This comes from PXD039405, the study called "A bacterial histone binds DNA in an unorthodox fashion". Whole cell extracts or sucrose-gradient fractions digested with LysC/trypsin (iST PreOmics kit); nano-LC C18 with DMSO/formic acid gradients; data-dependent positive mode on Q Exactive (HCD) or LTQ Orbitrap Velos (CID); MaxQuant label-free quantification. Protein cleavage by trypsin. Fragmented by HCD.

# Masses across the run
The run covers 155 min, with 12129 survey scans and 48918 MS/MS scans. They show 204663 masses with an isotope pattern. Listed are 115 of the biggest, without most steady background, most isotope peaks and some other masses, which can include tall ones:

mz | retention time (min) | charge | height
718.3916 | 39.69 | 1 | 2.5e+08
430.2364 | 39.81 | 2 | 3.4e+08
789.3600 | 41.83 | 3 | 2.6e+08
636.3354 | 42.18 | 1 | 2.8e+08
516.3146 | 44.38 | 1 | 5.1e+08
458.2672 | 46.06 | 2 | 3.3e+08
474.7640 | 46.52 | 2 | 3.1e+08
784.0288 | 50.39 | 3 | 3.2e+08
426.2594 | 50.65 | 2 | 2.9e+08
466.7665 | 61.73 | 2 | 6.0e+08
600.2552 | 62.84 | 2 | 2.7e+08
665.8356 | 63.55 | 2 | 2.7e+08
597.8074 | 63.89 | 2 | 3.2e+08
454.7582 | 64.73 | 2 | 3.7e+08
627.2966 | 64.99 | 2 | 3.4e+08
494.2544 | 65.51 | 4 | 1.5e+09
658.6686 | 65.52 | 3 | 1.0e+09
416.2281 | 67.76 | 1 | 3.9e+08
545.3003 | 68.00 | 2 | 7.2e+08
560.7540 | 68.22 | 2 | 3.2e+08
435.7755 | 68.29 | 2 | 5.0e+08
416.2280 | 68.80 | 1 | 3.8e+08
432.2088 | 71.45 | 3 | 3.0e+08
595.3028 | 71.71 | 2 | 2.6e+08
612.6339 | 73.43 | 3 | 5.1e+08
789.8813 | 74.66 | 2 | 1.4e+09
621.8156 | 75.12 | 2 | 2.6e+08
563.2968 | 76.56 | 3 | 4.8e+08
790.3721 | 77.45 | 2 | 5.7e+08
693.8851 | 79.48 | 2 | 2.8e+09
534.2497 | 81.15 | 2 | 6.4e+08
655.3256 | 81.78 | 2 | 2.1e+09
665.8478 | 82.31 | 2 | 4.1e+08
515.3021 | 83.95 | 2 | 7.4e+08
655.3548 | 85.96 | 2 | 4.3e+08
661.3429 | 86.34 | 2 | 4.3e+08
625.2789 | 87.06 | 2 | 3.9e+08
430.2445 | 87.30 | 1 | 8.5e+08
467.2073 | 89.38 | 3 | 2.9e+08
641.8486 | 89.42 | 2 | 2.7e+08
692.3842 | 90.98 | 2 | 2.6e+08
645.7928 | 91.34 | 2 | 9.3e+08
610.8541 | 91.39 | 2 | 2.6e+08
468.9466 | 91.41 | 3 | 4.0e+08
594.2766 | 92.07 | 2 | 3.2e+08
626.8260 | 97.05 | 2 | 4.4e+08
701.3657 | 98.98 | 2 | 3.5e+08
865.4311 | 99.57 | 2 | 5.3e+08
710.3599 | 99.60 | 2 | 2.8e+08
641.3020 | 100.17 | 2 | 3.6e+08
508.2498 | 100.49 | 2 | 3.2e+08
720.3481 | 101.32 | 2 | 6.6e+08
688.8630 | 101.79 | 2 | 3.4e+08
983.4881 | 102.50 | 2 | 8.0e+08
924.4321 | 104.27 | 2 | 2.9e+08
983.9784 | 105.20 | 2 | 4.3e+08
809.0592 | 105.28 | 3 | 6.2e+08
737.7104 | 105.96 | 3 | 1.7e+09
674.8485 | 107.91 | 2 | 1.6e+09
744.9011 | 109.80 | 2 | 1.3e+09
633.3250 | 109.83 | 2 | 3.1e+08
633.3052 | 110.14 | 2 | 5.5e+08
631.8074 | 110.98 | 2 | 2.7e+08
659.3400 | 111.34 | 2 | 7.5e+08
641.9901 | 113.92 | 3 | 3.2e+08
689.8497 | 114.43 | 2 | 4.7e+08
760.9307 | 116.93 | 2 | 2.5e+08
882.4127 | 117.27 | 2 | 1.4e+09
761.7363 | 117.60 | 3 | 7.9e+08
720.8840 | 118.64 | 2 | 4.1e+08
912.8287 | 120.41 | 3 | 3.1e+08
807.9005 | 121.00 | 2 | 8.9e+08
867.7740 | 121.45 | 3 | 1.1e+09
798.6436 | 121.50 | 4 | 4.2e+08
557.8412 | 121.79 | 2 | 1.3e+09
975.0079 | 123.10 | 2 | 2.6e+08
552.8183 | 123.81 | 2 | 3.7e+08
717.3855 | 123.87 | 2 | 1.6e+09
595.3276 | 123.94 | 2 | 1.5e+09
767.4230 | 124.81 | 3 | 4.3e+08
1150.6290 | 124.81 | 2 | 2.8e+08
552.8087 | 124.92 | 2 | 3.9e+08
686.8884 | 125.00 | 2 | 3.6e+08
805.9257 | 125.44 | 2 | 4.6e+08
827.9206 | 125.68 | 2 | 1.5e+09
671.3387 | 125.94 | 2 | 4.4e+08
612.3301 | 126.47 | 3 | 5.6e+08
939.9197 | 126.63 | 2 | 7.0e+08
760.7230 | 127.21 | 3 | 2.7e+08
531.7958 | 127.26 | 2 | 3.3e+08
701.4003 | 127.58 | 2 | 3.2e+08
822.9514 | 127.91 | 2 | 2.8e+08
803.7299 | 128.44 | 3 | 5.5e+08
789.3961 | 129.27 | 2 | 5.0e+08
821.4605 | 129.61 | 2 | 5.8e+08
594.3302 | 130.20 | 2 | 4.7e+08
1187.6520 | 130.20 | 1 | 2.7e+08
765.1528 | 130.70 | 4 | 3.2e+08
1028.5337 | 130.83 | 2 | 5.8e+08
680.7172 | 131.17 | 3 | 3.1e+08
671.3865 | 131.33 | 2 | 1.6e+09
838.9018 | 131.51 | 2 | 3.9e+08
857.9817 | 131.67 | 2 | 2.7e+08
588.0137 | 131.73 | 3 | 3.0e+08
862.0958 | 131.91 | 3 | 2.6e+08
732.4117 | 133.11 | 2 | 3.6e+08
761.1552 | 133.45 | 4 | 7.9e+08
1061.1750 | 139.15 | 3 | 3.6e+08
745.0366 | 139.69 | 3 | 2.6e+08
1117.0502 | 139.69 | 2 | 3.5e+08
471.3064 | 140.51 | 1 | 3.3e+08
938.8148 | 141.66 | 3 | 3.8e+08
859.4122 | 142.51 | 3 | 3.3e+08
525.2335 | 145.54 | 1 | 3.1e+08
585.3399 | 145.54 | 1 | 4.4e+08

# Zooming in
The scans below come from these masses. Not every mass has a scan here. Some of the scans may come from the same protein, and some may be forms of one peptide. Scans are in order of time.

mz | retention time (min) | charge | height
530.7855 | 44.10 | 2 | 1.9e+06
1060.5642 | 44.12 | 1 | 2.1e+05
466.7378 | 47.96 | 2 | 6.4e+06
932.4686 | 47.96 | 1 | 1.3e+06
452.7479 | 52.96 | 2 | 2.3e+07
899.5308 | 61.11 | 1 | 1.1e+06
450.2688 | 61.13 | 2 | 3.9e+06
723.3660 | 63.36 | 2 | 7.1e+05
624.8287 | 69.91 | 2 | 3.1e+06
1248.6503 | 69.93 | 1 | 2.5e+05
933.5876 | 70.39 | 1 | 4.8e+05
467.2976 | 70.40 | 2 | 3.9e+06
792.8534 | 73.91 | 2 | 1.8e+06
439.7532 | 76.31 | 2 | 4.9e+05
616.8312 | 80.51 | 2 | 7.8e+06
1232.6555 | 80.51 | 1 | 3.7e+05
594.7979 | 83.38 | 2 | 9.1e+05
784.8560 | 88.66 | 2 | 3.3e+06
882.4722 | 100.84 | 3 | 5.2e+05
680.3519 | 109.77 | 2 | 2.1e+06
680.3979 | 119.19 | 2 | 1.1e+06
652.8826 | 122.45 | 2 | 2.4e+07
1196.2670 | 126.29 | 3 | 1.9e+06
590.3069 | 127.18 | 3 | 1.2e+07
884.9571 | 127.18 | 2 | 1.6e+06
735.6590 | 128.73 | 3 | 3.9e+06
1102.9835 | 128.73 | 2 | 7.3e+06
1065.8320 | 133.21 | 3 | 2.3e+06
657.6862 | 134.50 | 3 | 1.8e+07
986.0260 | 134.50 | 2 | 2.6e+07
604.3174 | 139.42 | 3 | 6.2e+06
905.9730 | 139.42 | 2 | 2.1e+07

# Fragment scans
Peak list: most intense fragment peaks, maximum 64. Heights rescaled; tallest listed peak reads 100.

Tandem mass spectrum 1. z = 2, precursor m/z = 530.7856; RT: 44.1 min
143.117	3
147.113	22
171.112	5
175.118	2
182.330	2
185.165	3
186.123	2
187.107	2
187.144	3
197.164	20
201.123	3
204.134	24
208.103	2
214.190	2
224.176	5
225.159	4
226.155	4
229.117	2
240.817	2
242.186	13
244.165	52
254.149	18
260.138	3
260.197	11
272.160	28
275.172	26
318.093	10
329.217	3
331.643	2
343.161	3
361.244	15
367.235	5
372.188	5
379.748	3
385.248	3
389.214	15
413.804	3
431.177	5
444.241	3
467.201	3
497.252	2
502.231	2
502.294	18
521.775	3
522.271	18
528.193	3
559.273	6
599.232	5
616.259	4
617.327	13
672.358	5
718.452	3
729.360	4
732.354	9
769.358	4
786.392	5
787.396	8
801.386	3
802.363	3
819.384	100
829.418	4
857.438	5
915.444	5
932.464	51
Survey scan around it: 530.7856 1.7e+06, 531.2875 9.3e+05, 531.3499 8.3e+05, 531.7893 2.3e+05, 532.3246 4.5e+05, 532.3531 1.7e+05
Fragment assignments:
147.113  y1
186.123  y2-H2O
187.107  y2-NH3
201.123  int. LS
204.134  y2
214.190  a2
224.176  b2-H2O
225.159  b2-NH3
229.117  int. DL
242.186  b2
275.172  y3
318.093  int. SDD
329.217  b3
343.161  int. DLN
372.188  y4-NH3
389.214  y4
431.177  int. LSDD
444.241  b4
502.294  y5
521.775  parent-H2O(2+)
522.271  parent-NH3(2+)
559.273  b5
617.327  y6
672.358  b6
732.354  y7
786.392  b7
801.386  y8-H2O
802.363  y8-NH3
819.384  y8
857.438  b8
915.444  y9-NH3
932.464  y9
Match: KLSDDLNAGK 99%
Protein: Fumarylacetoacetate hydrolase family protein (Bd0294, Q6MR07)

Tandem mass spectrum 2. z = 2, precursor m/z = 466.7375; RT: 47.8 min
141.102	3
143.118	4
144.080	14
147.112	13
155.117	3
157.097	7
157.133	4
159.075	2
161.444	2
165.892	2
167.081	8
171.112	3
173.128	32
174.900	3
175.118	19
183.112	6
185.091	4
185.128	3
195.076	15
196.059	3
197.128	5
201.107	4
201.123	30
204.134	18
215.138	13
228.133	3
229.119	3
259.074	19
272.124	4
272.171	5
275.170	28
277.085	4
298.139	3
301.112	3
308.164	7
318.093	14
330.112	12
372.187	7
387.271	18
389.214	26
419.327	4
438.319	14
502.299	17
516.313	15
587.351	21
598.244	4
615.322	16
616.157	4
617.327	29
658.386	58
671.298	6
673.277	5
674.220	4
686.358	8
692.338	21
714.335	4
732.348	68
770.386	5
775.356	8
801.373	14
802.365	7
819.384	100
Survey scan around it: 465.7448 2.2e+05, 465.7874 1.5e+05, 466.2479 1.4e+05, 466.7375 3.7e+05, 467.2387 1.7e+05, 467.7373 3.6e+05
Relative to scan 1, the neutral mass is about 128.10 Da lighter. Recurring here: scan 1's y1, y2, y3, y4, y5, y6, y7 and y8. Moved by the same mass: that scan's b3 to 201.123 (b2 here).
Fragment assignments:
147.112  y1
173.128  a2
183.112  b2-H2O
201.123  b2
204.134  y2
228.133  int. LN
229.119  int. DL
275.170  y3
298.139  b3-H2O
318.093  int. SDD
372.187  y4-NH3
389.214  y4
502.299  y5
617.327  y6
714.335  y7-H2O
732.348  y7
801.373  y8-H2O
819.384  y8
Match: LSDDLNAGK 99%
Protein: Fumarylacetoacetate hydrolase family protein (Bd0294, Q6MR07)

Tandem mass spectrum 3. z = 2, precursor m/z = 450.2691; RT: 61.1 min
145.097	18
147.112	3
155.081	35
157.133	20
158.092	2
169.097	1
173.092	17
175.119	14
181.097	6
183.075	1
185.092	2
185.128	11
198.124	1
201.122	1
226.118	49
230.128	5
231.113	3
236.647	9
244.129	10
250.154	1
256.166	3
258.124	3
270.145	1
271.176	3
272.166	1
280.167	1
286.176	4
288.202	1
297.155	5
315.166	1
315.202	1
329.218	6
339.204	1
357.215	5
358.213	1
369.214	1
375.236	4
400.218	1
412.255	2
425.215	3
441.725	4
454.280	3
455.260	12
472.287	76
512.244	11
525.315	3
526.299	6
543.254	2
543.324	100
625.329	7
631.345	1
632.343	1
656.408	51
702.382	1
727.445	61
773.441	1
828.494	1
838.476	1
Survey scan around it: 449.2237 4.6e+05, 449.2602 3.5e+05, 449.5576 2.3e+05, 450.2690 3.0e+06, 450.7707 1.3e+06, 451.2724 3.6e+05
Fragment assignments:
145.097  a2
155.081  b2-H2O
157.133  int. AI-CO
158.092  y1-NH3
169.097  int. AP
173.092  b2
175.119  y1
185.092  int. PS
185.128  int. AI
201.122  int. SL
226.118  b3-H2O
236.647  y4(2+)
244.129  b3
256.166  int. AIA
271.176  y2-NH3
272.166  y5(2+)
286.176  int. TAI
288.202  y2
329.218  a4
339.204  b4-H2O
357.215  b4
369.214  int. IAPS
375.236  y3
454.280  y4-H2O
455.260  y4-NH3
472.287  y4
525.315  y5-H2O
526.299  y5-NH3
543.324  y5
656.408  y6
727.445  y7
828.494  y8
Match: ATAIAPSLR 99%
Protein: Fumarylacetoacetate hydrolase family protein (Bd0294, Q6MR07)

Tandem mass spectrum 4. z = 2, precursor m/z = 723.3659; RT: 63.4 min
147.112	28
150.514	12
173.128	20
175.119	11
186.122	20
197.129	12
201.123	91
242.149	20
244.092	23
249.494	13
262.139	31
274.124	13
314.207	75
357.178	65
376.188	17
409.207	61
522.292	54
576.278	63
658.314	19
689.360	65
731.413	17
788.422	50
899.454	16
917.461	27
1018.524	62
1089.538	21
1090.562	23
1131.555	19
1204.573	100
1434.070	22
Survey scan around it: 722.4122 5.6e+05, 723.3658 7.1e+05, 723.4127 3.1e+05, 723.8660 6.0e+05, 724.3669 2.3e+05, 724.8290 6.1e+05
Fragment assignments:
147.112  y1
242.149  b2
244.092  int. QD
357.178  b3
576.278  y6
658.314  b6
689.360  y7
788.422  y8
899.454  y9-H2O
917.461  y9
1018.524  y10
1089.538  y11
1204.573  y12
Match: IQDATEVINGGSNK 99%
Protein: Putative sigma factor regulation protein (Bd3013, Q6MIY1)

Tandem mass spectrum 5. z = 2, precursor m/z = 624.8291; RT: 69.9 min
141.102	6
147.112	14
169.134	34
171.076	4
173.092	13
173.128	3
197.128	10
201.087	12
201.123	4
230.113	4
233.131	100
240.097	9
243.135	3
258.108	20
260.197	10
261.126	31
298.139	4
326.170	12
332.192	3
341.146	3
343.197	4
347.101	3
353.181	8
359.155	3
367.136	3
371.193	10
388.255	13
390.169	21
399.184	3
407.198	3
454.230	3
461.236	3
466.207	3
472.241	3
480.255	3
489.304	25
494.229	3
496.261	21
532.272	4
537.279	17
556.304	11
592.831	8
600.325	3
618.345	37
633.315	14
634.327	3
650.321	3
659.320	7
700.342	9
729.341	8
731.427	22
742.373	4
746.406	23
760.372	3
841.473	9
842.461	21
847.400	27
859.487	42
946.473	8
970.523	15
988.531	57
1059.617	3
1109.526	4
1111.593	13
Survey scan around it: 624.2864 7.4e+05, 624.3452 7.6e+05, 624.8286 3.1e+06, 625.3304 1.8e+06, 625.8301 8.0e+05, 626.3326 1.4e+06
Fragment assignments:
147.112  y1
197.128  b2-CH4SO
230.113  int. TGA
233.131  a2
240.097  int. EQ-H2O
243.135  int. IE
258.108  int. EQ
260.197  y2
261.126  b2
326.170  b3-CH4SO
343.197  int. TGAI
353.181  int. IEQ-H2O
359.155  int. ETGA
371.193  int. IEQ
388.255  y4
390.169  b3
454.230  b4-CH4SO
472.241  int. QIET
489.304  y5
592.831  parent-CH4SO(2+)
618.345  y6
731.427  y7
841.473  y8-H2O
842.461  y8-NH3
859.487  y8
970.523  y9-H2O
988.531  y9
Match: M(+15.99)IEQIETGAIK 99%
Protein: Fumarylacetoacetate hydrolase family protein (Bd0294, Q6MR07)

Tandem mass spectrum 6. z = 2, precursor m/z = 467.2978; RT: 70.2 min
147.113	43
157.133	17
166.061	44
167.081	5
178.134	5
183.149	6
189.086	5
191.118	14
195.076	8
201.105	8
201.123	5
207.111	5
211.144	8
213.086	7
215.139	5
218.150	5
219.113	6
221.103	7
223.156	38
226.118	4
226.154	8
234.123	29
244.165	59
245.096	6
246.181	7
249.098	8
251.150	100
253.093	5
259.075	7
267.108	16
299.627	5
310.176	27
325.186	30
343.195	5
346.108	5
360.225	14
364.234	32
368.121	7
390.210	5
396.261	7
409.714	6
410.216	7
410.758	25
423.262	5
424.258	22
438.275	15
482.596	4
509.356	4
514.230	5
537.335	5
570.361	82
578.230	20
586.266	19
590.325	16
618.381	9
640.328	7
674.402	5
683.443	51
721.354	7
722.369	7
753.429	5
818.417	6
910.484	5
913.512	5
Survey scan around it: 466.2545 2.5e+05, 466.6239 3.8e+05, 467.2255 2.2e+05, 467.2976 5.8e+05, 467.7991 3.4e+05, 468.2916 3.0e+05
Fragment assignments:
147.113  y1
183.149  int. LP-CO
211.144  int. LP
223.156  a2
246.181  y2
251.150  b2
325.186  int. PLN
343.195  y3-NH3
360.225  y3
364.234  b3
410.758  y7(2+)
424.258  int. PLNV
570.361  y5
683.443  y6
Match: IHLPLNVK 99%
Protein: Fumarylacetoacetate hydrolase family protein (Bd0294, Q6MR07)

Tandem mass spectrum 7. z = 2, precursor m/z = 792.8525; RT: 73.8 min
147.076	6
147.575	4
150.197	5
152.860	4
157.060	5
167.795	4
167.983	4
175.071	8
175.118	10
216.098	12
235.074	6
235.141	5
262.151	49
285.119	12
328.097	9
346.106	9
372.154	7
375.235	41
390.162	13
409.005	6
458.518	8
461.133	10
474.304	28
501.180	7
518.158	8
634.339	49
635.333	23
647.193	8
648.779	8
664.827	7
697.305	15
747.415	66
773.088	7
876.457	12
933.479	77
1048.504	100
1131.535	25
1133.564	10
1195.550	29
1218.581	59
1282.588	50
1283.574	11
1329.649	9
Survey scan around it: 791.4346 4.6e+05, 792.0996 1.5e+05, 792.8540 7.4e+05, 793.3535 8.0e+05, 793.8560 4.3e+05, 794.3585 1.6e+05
Fragment assignments:
147.076  a2
157.060  b2-H2O
175.071  b2
175.118  y1
216.098  int. SQ
235.074  int. SM(+15.99)
262.151  y2
285.119  b3-H2O
372.154  b4-H2O
375.235  y3
390.162  b4
474.304  y4
634.339  y5
697.305  y12-NH3(2+)
747.415  y6
876.457  y7
933.479  y8
1048.504  y9
1195.550  y10
1218.581  y11-CH4SO
1282.588  y11
Match: SSQSM(+15.99)DGELC(+57.02)VISR 99%
Protein: Fumarylacetoacetate hydrolase family protein (Bd0294, Q6MR07)

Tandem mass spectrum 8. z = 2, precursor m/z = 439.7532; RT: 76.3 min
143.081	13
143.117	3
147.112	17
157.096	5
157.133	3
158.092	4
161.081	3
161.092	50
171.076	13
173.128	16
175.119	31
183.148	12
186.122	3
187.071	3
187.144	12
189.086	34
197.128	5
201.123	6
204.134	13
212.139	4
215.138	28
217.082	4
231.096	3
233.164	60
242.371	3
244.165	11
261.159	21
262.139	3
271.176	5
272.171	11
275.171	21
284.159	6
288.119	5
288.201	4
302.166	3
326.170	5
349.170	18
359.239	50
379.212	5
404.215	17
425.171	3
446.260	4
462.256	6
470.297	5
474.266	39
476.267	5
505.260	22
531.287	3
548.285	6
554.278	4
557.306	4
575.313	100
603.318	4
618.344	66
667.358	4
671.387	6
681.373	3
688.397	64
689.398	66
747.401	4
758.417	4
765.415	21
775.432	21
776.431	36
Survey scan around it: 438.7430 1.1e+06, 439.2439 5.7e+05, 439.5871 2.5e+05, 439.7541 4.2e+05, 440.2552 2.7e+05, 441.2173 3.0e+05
Fragment assignments:
147.112  y1
186.122  y2-H2O
204.134  y2
233.164  a2
261.159  b2
275.171  y3
404.215  y4
505.260  y5
618.344  y6
747.401  y7-H2O
765.415  y7
Match: LFLTEAGK 99%
Protein: LysR family transcriptional regulator (B9G79_03975, A0A1Z3N5N8)
Probable co-eluting peptide: TSLTDALR, charge 2, m/z 438.74; its peaks: y1 175.119, b2 189.086, y2 288.201, y3 359.239, y4 474.266, y5 575.313, y6 688.397, y7 775.432

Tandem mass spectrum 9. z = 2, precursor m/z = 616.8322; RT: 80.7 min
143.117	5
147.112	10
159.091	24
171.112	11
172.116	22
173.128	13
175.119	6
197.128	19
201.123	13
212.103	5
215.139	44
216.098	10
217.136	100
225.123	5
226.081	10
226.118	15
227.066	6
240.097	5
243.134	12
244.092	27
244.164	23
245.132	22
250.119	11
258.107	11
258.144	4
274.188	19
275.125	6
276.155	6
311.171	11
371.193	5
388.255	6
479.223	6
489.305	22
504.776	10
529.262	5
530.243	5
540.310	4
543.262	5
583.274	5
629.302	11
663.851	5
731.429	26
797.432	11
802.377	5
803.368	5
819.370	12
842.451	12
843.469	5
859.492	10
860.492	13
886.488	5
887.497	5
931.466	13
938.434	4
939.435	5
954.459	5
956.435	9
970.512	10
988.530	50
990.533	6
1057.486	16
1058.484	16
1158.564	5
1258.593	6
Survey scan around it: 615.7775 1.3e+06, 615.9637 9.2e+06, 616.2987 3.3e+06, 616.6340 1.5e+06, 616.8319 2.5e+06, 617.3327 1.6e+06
Against scan 5, this peptide measures about 15.99 Da lighter. Recurring here: scan 5's y1, y4, y5, y7, y8 and y9. Moved by the same mass: scan 5's b2 to 245.132.
Fragment assignments:
147.112  y1
217.136  a2
245.132  b2
371.193  int. IEQ
388.255  y4
489.305  y5
731.429  y7
859.492  y8
956.435  b9-NH3
970.512  y9-H2O
988.530  y9
Match: MIEQIETGAIK 99%
Protein: Fumarylacetoacetate hydrolase family protein (Bd0294, Q6MR07)

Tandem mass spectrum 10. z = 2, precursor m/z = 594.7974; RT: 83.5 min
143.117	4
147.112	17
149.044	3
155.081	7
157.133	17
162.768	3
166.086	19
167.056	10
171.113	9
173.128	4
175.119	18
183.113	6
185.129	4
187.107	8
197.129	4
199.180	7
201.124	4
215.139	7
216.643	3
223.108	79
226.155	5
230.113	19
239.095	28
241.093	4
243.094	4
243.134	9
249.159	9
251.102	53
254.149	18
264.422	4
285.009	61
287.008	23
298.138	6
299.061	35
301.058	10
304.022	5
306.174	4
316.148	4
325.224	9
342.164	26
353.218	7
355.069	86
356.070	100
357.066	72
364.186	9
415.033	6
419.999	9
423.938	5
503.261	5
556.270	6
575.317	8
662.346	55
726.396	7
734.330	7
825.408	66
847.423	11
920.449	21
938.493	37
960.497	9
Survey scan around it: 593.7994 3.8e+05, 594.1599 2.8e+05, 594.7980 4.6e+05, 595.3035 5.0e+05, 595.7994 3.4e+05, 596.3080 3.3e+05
Fragment assignments:
175.119  y1
223.108  a2
251.102  b2
364.186  b3
575.317  y5
662.346  y6
825.408  y7
938.493  y8
Match: SYLYSSALER 99%
Protein: Putative sigma factor regulation protein (Bd3013, Q6MIY1)

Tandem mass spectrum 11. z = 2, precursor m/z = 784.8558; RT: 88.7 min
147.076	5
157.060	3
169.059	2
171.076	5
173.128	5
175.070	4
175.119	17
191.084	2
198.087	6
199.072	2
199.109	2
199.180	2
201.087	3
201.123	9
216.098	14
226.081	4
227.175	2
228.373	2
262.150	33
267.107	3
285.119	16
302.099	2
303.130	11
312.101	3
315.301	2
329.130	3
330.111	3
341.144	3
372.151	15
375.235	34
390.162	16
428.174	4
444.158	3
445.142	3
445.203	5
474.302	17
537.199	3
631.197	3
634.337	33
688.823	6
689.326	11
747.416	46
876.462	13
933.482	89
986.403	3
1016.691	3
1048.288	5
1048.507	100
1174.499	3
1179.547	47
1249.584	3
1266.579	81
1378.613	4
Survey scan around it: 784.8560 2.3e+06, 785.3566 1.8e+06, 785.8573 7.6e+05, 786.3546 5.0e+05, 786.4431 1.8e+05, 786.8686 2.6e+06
Compared with scan 7, this peptide measures about 15.99 Da lighter. Shared peaks include that scan's y2, y3, y4, y5, y6, y7, y8 and y9. Moved by the same mass: scan 7's y10 to 1179.547, y11 to 1266.579.
Fragment assignments:
147.076  a2
157.060  b2-H2O
173.128  int. IS-CO
175.070  b2
175.119  y1
198.087  int. SQ-H2O
201.123  int. IS
216.098  int. SQ
262.150  y2
285.119  b3-H2O
302.099  int. DGE
303.130  b3
372.151  b4-H2O
375.235  y3
390.162  b4
474.302  y4
634.337  y5
688.823  y12-H2O(2+)
747.416  y6
876.462  y7
933.482  y8
1048.507  y9
1179.547  y10
1266.579  y11
Match: SSQSMDGELC(+57.02)VISR 99%
Protein: Fumarylacetoacetate hydrolase family protein (Bd0294, Q6MR07)

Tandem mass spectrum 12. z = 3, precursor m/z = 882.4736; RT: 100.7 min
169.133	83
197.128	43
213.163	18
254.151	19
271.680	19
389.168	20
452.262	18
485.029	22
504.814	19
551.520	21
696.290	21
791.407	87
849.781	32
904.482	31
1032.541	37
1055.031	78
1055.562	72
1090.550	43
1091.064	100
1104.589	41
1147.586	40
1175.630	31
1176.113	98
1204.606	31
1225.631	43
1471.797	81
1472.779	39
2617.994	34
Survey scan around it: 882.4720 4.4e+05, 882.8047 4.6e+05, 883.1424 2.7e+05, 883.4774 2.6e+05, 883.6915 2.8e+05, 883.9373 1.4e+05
Fragment assignments:
169.133  a2
197.128  b2
254.151  int. PVG
791.407  y8
904.482  y9
1032.541  y10
1055.031  y21(2+)
1090.550  y22(2+)
1091.064  b23-NH3(2+)
1175.630  y24(2+)
1204.606  y12
1471.797  y15
Match: VPVGLANVSEAHGPITAQLTGQGSSVR 90%
Protein: Putative sigma factor regulation protein (Bd3013, Q6MIY1)

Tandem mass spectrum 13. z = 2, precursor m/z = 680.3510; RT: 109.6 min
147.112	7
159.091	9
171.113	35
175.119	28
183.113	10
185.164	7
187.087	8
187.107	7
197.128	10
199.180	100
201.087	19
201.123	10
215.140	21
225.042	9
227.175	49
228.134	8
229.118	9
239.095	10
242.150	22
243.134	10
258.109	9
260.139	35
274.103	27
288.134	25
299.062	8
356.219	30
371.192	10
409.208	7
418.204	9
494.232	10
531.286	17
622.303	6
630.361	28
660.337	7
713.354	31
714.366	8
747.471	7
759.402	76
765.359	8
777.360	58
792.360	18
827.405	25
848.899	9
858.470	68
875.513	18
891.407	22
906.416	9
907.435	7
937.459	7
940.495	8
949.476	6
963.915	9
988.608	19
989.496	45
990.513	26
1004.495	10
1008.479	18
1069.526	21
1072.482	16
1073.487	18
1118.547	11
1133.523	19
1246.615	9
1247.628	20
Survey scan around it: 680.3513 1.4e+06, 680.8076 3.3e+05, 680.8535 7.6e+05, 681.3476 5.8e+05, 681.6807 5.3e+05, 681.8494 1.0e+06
Fragment assignments:
171.113  b2
175.119  y1
242.150  b3
258.109  int. GAE
371.192  b4
418.204  y3
531.286  y4
630.361  y5
759.402  y6
858.470  y7
989.496  y8
1118.547  y9
1246.615  y11
Match: LGAEMVEVLQDR 99%
Protein: LysR family transcriptional regulator (B9G79_03975, A0A1Z3N5N8)

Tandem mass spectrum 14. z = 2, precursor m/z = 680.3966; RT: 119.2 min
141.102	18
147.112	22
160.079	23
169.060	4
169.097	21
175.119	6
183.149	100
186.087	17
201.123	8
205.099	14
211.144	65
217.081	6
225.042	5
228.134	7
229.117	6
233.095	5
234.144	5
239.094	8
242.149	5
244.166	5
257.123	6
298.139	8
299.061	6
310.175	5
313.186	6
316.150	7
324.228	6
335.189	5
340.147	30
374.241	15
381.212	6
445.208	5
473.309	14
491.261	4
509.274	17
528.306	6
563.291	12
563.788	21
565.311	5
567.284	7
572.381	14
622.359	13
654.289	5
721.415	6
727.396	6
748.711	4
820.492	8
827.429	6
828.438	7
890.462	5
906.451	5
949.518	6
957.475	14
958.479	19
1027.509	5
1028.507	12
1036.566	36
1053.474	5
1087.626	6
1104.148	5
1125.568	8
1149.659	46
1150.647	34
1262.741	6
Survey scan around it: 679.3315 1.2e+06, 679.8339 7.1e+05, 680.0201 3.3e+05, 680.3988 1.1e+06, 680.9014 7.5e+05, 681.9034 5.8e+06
Fragment assignments:
147.112  y1
183.149  a2
201.123  int. IS
211.144  b2
217.081  int. SE
229.117  int. EV
242.149  int. LQ
298.139  int. SEV-H2O
310.175  y2
313.186  int. LQA
316.150  int. SEV
324.228  b3
381.212  y3
491.261  y4-H2O
509.274  y4
622.359  y5
721.415  y6
820.492  y7
1036.566  y9
1149.659  y10
1262.741  y11
Match: PIISEVVLQAYK 99%
Protein: LysR family transcriptional regulator (B9G79_03975, A0A1Z3N5N8)

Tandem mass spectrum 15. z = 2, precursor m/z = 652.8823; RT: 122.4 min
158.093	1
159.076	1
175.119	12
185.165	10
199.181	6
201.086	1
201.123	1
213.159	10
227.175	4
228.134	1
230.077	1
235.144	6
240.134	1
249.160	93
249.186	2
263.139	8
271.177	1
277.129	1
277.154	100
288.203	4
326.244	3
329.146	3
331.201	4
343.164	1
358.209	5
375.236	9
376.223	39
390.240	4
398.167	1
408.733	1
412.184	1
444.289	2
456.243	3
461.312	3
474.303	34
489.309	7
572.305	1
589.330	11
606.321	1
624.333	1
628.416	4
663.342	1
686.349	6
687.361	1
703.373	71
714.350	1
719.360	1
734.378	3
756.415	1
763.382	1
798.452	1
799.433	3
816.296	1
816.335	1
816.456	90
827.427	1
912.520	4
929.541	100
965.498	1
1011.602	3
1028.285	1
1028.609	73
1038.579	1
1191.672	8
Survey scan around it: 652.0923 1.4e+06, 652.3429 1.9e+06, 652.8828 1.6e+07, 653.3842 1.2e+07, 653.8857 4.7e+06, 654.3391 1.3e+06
Fragment assignments:
158.093  y1-NH3
175.119  y1
185.165  int. VL-CO
199.181  int. LI-CO
201.123  int. SL
213.159  int. VL
227.175  int. LI
228.134  int. IN
230.077  int. ND
235.144  int. YV-CO
249.160  a2
263.139  int. YV
271.177  y2-NH3
277.154  b2
288.203  y2
326.244  int. VLI
329.146  int. NDV
343.164  int. IND
358.209  b3-H2O
375.236  y3
376.223  b3
408.733  y7(2+)
456.243  int. LIND
461.312  a4
474.303  y4
489.309  b4
572.305  y5-NH3
589.330  y5
686.349  y6-NH3
703.373  y6
798.452  y7-H2O
799.433  y7-NH3
816.456  y7
912.520  b8-H2O
929.541  y8
1028.609  y9
1191.672  y10
Match: LYVLINDVSLR 99%
Protein: Fumarylacetoacetate hydrolase family protein (Bd0294, Q6MR07)

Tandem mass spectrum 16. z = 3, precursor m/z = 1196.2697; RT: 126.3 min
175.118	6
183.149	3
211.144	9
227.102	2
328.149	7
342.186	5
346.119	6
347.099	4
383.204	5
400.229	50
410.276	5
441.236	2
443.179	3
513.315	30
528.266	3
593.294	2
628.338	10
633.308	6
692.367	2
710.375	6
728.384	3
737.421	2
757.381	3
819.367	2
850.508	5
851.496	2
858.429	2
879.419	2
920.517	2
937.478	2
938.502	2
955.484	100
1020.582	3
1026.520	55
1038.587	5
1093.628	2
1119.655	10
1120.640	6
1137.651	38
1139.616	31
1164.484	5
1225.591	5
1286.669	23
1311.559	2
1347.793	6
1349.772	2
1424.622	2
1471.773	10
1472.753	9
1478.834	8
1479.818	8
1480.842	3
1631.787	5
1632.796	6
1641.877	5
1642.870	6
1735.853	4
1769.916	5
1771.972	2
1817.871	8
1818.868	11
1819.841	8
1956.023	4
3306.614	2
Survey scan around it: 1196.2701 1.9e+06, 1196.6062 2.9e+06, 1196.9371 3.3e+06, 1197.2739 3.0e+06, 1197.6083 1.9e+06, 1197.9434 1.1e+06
Fragment assignments:
175.118  y1
183.149  int. PL-CO
211.144  int. PL
227.102  int. PE
328.149  int. PET
342.186  int. PLM
346.119  int. C(+57.02)GQ
383.204  y3-NH3
400.229  y3
410.276  b4
441.236  int. LPET
443.179  int. PTED
513.315  y4
528.266  int. PETLS
628.338  y5
633.308  int. PLMYQ
737.421  b7
757.381  y6
850.508  b8
858.429  y7
920.517  b9-NH3
937.478  y8-H2O
955.484  y8
1020.582  b10-H2O
1026.520  y9
1038.587  b10
1119.655  b11-H2O
1120.640  b11-NH3
1137.651  b11
1139.616  y10
1225.591  y21(2+)
1286.669  y11
1347.793  b13
1471.773  y13
1478.834  b14
1631.787  y14
1632.796  y14+i
1641.877  b15
1642.870  b15+i
1769.916  b16
1817.871  y16
1818.868  y16+i
1956.023  b18
Match: KAPLPETLSTVPLMYQGEC(+57.02)GQFLAPTEDIPQR 99%
Protein: Fumarylacetoacetate hydrolase family protein (Bd0294, Q6MR07)

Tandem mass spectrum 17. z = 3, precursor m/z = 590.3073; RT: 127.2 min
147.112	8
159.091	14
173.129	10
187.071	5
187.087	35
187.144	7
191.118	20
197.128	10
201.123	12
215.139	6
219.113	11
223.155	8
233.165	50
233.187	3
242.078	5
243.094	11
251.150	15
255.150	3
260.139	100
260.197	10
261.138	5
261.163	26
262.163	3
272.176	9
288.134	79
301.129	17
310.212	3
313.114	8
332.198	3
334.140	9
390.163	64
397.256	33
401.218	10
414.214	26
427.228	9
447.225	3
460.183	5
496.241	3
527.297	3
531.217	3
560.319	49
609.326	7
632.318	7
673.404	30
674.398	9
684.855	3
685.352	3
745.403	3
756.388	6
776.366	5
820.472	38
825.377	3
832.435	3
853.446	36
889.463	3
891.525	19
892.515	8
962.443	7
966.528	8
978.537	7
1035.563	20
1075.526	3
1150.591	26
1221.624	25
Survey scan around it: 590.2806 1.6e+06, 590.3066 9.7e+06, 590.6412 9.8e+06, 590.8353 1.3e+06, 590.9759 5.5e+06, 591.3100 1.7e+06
Fragment assignments:
147.112  y1
159.091  Imm-W
187.071  int. AD
191.118  int. FA-CO
219.113  int. FA
223.155  int. HI-CO
251.150  int. HI
260.139  a2
260.197  y2
288.134  b2
301.129  int. YH
332.198  int. LFA
334.140  int. FAD
397.256  y3
401.218  b3
414.214  int. IYH
447.225  int. LFAD
527.297  int. IYHI
560.319  y4
673.404  y5
684.855  y12(2+)
685.352  y12(2+)+i
820.472  y6
978.537  y8
1035.563  y9
1150.591  y10
1221.624  y11
Match: TWLFADGSAFIYHIK 99%
Protein: Fumarylacetoacetate hydrolase family protein (Bd0294, Q6MR07)

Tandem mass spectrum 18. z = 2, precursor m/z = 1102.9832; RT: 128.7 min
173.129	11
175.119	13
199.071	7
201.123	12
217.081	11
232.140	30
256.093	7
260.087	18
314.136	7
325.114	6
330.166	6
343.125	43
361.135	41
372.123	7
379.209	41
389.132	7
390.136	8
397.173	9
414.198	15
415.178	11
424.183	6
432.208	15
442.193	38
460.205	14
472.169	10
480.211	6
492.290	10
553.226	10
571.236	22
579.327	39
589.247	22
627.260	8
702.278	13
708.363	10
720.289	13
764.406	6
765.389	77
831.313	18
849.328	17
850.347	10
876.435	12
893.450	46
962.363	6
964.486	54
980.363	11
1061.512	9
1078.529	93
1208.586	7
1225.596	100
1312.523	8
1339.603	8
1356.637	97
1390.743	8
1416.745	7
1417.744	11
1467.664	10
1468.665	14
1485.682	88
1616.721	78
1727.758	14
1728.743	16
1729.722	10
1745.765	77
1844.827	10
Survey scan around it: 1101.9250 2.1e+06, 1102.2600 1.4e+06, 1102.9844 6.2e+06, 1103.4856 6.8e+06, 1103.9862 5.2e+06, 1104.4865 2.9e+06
Fragment assignments:
173.129  int. TV-CO
175.119  y1
199.071  int. DT-H2O
201.123  int. TV
217.081  int. DT
232.140  y2
260.087  b3
330.166  int. TVE
343.125  b4-H2O
361.135  b4
372.123  int. EME-H2O
379.209  y3
390.136  int. EME
432.208  a5
442.193  b5-H2O
460.205  b5
492.290  y4
571.236  b6-H2O
579.327  y5
589.247  b6
702.278  b7-H2O
708.363  y6
720.289  b7
765.389  y7
831.313  b8-H2O
849.328  b8
893.450  y8
962.363  b9-H2O
964.486  y9
980.363  b9
1061.512  y10-NH3
1078.529  y10
1225.596  y11
1312.523  b12
1339.603  y12-NH3
1356.637  y12
1467.664  y13-H2O
1468.665  y13-NH3
1485.682  y13
1616.721  y14
1727.758  y15-H2O
1728.743  y15-NH3
1745.765  y15
1844.827  y16
Match: SGDTVEMEMFNAQGESIFGR 99%
Protein: Fumarylacetoacetate hydrolase family protein (Bd0294, Q6MR07)

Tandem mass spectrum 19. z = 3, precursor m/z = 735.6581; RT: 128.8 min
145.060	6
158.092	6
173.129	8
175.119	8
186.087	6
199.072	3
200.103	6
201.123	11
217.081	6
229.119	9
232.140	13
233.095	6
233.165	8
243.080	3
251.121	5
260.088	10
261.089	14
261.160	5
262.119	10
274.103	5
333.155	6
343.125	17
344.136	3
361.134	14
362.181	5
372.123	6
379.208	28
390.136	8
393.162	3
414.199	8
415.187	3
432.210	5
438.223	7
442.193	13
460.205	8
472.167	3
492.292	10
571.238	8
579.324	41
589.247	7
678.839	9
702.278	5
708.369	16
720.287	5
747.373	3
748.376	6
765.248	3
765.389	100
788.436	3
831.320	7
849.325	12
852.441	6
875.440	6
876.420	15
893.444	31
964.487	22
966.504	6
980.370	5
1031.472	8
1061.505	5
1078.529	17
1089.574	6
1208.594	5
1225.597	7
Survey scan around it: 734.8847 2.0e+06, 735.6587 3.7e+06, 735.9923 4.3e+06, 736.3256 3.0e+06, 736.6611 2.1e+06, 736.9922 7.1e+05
Same neutral mass as scan 18, in a different charge state and at about the same time. Recurring here: scan 18's y4, y5, y6, y7, y8, y9, y10 and y11.
Fragment assignments:
145.060  b2
158.092  y1-NH3
173.129  int. TV-CO
175.119  y1
186.087  int. NA
199.072  int. DT-H2O
200.103  int. AQ
201.123  int. TV
217.081  int. DT
229.119  int. VE
232.140  y2
233.095  int. EM-CO
233.165  int. IF-CO
243.080  int. EM-H2O
260.088  b3
261.089  int. EM
261.160  int. IF
262.119  int. FN
274.103  int. GDT
333.155  int. FNA
343.125  b4-H2O
361.134  b4
362.181  y3-NH3
372.123  int. EME-H2O
379.208  y3
390.136  int. EME
393.162  int. MFN
432.210  a5
438.223  y8-H2O(2+)
442.193  b5-H2O
460.205  b5
492.292  y4
571.238  b6-H2O
579.324  y5
589.247  b6
702.278  b7-H2O
708.369  y6
720.287  b7
747.373  y7-H2O
765.389  y7
831.320  b8-H2O
849.325  b8
875.440  y8-H2O
876.420  y8-NH3
893.444  y8
964.487  y9
980.370  b9
1061.505  y10-NH3
1078.529  y10
1225.597  y11
Match: SGDTVEMEMFNAQGESIFGR 99%
Protein: Fumarylacetoacetate hydrolase family protein (Bd0294, Q6MR07)

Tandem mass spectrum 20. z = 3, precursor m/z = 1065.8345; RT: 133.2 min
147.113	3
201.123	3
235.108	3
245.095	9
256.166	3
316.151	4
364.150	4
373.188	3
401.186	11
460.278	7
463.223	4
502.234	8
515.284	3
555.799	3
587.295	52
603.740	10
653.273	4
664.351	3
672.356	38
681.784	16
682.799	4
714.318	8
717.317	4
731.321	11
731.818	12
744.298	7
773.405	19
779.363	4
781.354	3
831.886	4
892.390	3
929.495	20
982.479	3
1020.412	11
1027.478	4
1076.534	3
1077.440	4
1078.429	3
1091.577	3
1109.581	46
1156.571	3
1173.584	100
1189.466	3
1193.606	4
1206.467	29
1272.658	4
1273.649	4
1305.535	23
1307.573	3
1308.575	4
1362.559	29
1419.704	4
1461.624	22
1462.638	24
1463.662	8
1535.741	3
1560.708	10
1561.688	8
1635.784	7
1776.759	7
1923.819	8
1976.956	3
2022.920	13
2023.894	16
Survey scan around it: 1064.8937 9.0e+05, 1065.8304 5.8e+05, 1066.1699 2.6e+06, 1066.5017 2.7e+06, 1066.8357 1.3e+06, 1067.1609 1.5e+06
Fragment assignments:
147.113  y1
201.123  int. VT
235.108  a2
245.095  b2-H2O
256.166  int. VGV
316.151  int. VTD
364.150  int. TDF
401.186  int. VPM(+15.99)G
460.278  y4
502.234  int. PM(+15.99)GVT
587.295  y11(2+)
603.740  b11(2+)
653.273  b12(2+)
672.356  y6
681.784  b13(2+)
731.321  b14(2+)
731.818  b14(2+)+i
744.298  b7
773.405  y7
929.495  y9
1020.412  b9
1076.534  y10
1077.440  b10
1109.581  y11-CH4SO
1156.571  y11-NH3
1173.584  y11
1206.467  b11
1272.658  y12
1305.535  b12
1362.559  b13
1419.704  y13
1461.624  b14
1462.638  b14+i
1560.708  b15
1635.784  y15
1776.759  b17
1923.819  b18
2022.920  b19
Match: DFAHGTDFEGEVGVVTDFVPM(+15.99)GVTPDEALK 99%
Protein: Fumarylacetoacetate hydrolase family protein (Bd0294, Q6MR07)

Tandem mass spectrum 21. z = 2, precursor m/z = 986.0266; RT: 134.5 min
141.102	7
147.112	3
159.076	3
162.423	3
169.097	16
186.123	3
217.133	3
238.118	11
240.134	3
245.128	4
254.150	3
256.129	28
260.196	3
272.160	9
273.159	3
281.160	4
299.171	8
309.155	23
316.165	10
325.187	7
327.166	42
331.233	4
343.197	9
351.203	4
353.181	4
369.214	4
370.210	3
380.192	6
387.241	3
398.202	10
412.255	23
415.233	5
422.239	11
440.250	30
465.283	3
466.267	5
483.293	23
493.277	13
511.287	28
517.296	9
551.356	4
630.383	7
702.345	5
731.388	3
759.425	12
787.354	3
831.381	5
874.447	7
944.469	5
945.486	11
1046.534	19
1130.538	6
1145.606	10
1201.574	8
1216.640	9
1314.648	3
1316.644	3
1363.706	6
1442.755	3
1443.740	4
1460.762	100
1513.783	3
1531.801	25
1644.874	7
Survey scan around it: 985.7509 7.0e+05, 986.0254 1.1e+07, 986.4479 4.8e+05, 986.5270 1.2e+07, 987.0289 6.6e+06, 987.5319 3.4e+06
Fragment assignments:
141.102  a2
147.112  y1
159.076  int. AS
169.097  b2
217.133  int. PF-CO
238.118  b3-H2O
245.128  int. PF
254.150  int. SAL-H2O
256.129  b3
260.196  y2
272.160  int. SAL
299.171  a4
309.155  b4-H2O
316.165  int. APF
327.166  b4
331.233  y3
343.197  int. ASAL
412.255  a5
415.233  int. PFAV
422.239  b5-H2O
440.250  b5
483.293  a6
493.277  b6-H2O
511.287  b6
517.296  y5
630.383  y6
759.425  y7
874.447  y8
945.486  y9
1046.534  y10
1145.606  y11
1216.640  y12
1363.706  y13
1442.755  y14-H2O
1443.740  y14-NH3
1460.762  y14
1513.783  y15-H2O
1531.801  y15
1644.874  y16
Match: PASALAPFAVTADELGEALK 99%
Protein: Fumarylacetoacetate hydrolase family protein (Bd0294, Q6MR07)

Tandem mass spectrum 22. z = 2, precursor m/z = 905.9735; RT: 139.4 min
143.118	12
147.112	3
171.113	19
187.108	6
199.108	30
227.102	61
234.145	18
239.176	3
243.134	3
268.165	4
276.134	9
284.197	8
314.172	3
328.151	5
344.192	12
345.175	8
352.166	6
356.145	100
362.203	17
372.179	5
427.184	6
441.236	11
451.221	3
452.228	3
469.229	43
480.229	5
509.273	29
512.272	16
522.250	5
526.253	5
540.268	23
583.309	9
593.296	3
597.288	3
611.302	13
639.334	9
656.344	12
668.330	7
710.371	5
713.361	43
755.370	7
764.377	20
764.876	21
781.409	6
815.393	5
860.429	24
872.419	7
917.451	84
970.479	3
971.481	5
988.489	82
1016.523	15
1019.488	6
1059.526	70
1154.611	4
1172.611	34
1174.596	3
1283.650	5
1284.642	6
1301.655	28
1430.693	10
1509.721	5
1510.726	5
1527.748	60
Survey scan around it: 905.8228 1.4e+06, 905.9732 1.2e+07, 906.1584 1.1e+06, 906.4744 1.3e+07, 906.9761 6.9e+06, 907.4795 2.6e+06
Fragment assignments:
143.118  a2
147.112  y1
171.113  b2
199.108  int. PE-CO
227.102  int. PE
234.145  y2
243.134  int. EL
276.134  int. FQ
284.197  b3
314.172  int. ELA
344.192  y3-H2O
345.175  y3-NH3
352.166  int. FGF
356.145  int. PEE
362.203  y3
372.179  int. EEL
469.229  int. IPEE
509.273  y4
540.268  int. PEELA
611.302  int. PEELAA
639.334  b6
656.344  y5
713.361  y6
755.370  y14-H2O(2+)
764.377  y14(2+)
764.876  y14(2+)+i
860.429  y7
917.451  y8
970.479  y9-H2O
988.489  y9
1059.526  y10
1172.611  y11
1283.650  y12-H2O
1284.642  y12-H2O+i
1301.655  y12
1430.693  y13
1510.726  y14-NH3
1527.748  y14
Match: GLIPEELAAGFGFFQSK 99%
Protein: Fumarylacetoacetate hydrolase family protein (Bd0294, Q6MR07)

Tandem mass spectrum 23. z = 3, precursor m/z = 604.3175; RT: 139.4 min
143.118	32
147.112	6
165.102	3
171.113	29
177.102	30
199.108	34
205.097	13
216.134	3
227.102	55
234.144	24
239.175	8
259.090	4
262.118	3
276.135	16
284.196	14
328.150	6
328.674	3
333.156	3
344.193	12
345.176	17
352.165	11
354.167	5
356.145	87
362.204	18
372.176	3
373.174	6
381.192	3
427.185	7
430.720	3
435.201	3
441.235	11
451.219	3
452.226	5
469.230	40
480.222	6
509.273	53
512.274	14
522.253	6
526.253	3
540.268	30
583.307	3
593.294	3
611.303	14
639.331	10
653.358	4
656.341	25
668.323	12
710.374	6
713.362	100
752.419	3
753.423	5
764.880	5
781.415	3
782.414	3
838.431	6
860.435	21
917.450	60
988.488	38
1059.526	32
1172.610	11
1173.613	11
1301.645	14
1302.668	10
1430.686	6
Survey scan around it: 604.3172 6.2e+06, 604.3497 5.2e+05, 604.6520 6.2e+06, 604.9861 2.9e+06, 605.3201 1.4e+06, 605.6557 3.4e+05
Same neutral mass as scan 22, at another charge and at about the same time. Shared peaks include that scan's y6, y7, y8, y9, y10, y11, y12 and y13.
Fragment assignments:
143.118  a2
147.112  y1
171.113  b2
177.102  int. GF-CO
199.108  int. PE-CO
205.097  int. GF
216.134  y2-H2O
227.102  int. PE
234.144  y2
262.118  int. GFG
276.135  int. FQ
284.196  b3
328.674  y5(2+)
333.156  int. AGFG
344.193  y3-H2O
345.176  y3-NH3
352.165  int. FGF
354.167  int. EEL-H2O
356.145  int. PEE
362.204  y3
372.176  int. EEL
430.720  y7(2+)
469.230  int. IPEE
480.222  int. GFFQ
509.273  y4
540.268  int. PEELA
611.303  int. PEELAA
639.331  b6
656.341  y5
713.362  y6
752.419  b7
860.435  y7
917.450  y8
988.488  y9
1059.526  y10
1172.610  y11
1173.613  y11+i
1301.645  y12
1302.668  b13
1430.686  y13
Match: GLIPEELAAGFGFFQSK 99%
Protein: Fumarylacetoacetate hydrolase family protein (Bd0294, Q6MR07)

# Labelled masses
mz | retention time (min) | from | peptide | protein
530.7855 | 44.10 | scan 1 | KLSDDLNAGK | Fumarylacetoacetate hydrolase family protein (Q6MR07)
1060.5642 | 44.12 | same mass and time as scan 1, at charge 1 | KLSDDLNAGK | Fumarylacetoacetate hydrolase family protein (Q6MR07)
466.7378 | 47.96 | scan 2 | LSDDLNAGK | Fumarylacetoacetate hydrolase family protein (Q6MR07)
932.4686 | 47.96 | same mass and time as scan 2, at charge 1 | LSDDLNAGK | Fumarylacetoacetate hydrolase family protein (Q6MR07)
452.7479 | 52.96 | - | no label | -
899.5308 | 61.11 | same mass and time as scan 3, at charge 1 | ATAIAPSLR | Fumarylacetoacetate hydrolase family protein (Q6MR07)
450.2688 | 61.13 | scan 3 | ATAIAPSLR | Fumarylacetoacetate hydrolase family protein (Q6MR07)
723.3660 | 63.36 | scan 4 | IQDATEVINGGSNK | Putative sigma factor regulation protein (Q6MIY1)
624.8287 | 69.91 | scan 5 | M(+15.99)IEQIETGAIK | Fumarylacetoacetate hydrolase family protein (Q6MR07)
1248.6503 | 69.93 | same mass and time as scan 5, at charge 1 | M(+15.99)IEQIETGAIK | Fumarylacetoacetate hydrolase family protein (Q6MR07)
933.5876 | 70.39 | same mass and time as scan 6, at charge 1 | IHLPLNVK | Fumarylacetoacetate hydrolase family protein (Q6MR07)
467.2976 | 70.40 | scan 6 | IHLPLNVK | Fumarylacetoacetate hydrolase family protein (Q6MR07)
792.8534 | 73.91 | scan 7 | SSQSM(+15.99)DGELC(+57.02)VISR | Fumarylacetoacetate hydrolase family protein (Q6MR07)
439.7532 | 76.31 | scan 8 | LFLTEAGK | LysR family transcriptional regulator (A0A1Z3N5N8)
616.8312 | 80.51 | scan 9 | MIEQIETGAIK | Fumarylacetoacetate hydrolase family protein (Q6MR07)
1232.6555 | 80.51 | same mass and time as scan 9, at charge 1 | MIEQIETGAIK | Fumarylacetoacetate hydrolase family protein (Q6MR07)
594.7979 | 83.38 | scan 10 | SYLYSSALER | Putative sigma factor regulation protein (Q6MIY1)
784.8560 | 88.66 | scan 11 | SSQSMDGELC(+57.02)VISR | Fumarylacetoacetate hydrolase family protein (Q6MR07)
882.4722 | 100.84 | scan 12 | VPVGLANVSEAHGPITAQLTGQGSSVR | Putative sigma factor regulation protein (Q6MIY1)
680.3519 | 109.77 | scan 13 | LGAEMVEVLQDR | LysR family transcriptional regulator (A0A1Z3N5N8)
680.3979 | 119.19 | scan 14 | PIISEVVLQAYK | LysR family transcriptional regulator (A0A1Z3N5N8)
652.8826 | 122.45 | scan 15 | LYVLINDVSLR | Fumarylacetoacetate hydrolase family protein (Q6MR07)
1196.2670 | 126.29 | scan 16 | KAPLPETLSTVPLMYQGEC(+57.02)GQFLAPTEDIPQR | Fumarylacetoacetate hydrolase family protein (Q6MR07)
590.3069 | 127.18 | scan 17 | TWLFADGSAFIYHIK | Fumarylacetoacetate hydrolase family protein (Q6MR07)
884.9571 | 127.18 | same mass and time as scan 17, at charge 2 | TWLFADGSAFIYHIK | Fumarylacetoacetate hydrolase family protein (Q6MR07)
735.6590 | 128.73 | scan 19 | SGDTVEMEMFNAQGESIFGR | Fumarylacetoacetate hydrolase family protein (Q6MR07)
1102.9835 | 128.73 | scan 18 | SGDTVEMEMFNAQGESIFGR | Fumarylacetoacetate hydrolase family protein (Q6MR07)
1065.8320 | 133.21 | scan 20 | DFAHGTDFEGEVGVVTDFVPM(+15.99)GVTPDEALK | Fumarylacetoacetate hydrolase family protein (Q6MR07)
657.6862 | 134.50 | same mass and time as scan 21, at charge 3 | PASALAPFAVTADELGEALK | Fumarylacetoacetate hydrolase family protein (Q6MR07)
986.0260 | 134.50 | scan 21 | PASALAPFAVTADELGEALK | Fumarylacetoacetate hydrolase family protein (Q6MR07)
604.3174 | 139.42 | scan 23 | GLIPEELAAGFGFFQSK | Fumarylacetoacetate hydrolase family protein (Q6MR07)
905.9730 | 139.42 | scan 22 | GLIPEELAAGFGFFQSK | Fumarylacetoacetate hydrolase family protein (Q6MR07)

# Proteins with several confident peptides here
- Scans 1, 2, 3, 5, 6, 7, 9, 11, 15, 16, 17, 18, 19, 20, 21, 22 and 23: 13 peptides of Fumarylacetoacetate hydrolase family protein (Bd0294, Q6MR07). These scans cover residues 8-21, 29-37, 52-61, 80-94, 101-162, 166-213, 217-224, 283-293 and 299-318 of its 326 residues.
- Scans 4, 10 and 12: 3 peptides of Putative sigma factor regulation protein (Bd3013, Q6MIY1). These scans cover residues 36-59 and 183-209 of its 583 residues.
- Scans 8, 13 and 14: 3 peptides of LysR family transcriptional regulator (B9G79_03975, A0A1Z3N5N8). These scans cover residues 66-73, 85-96 and 115-126 of its 300 residues.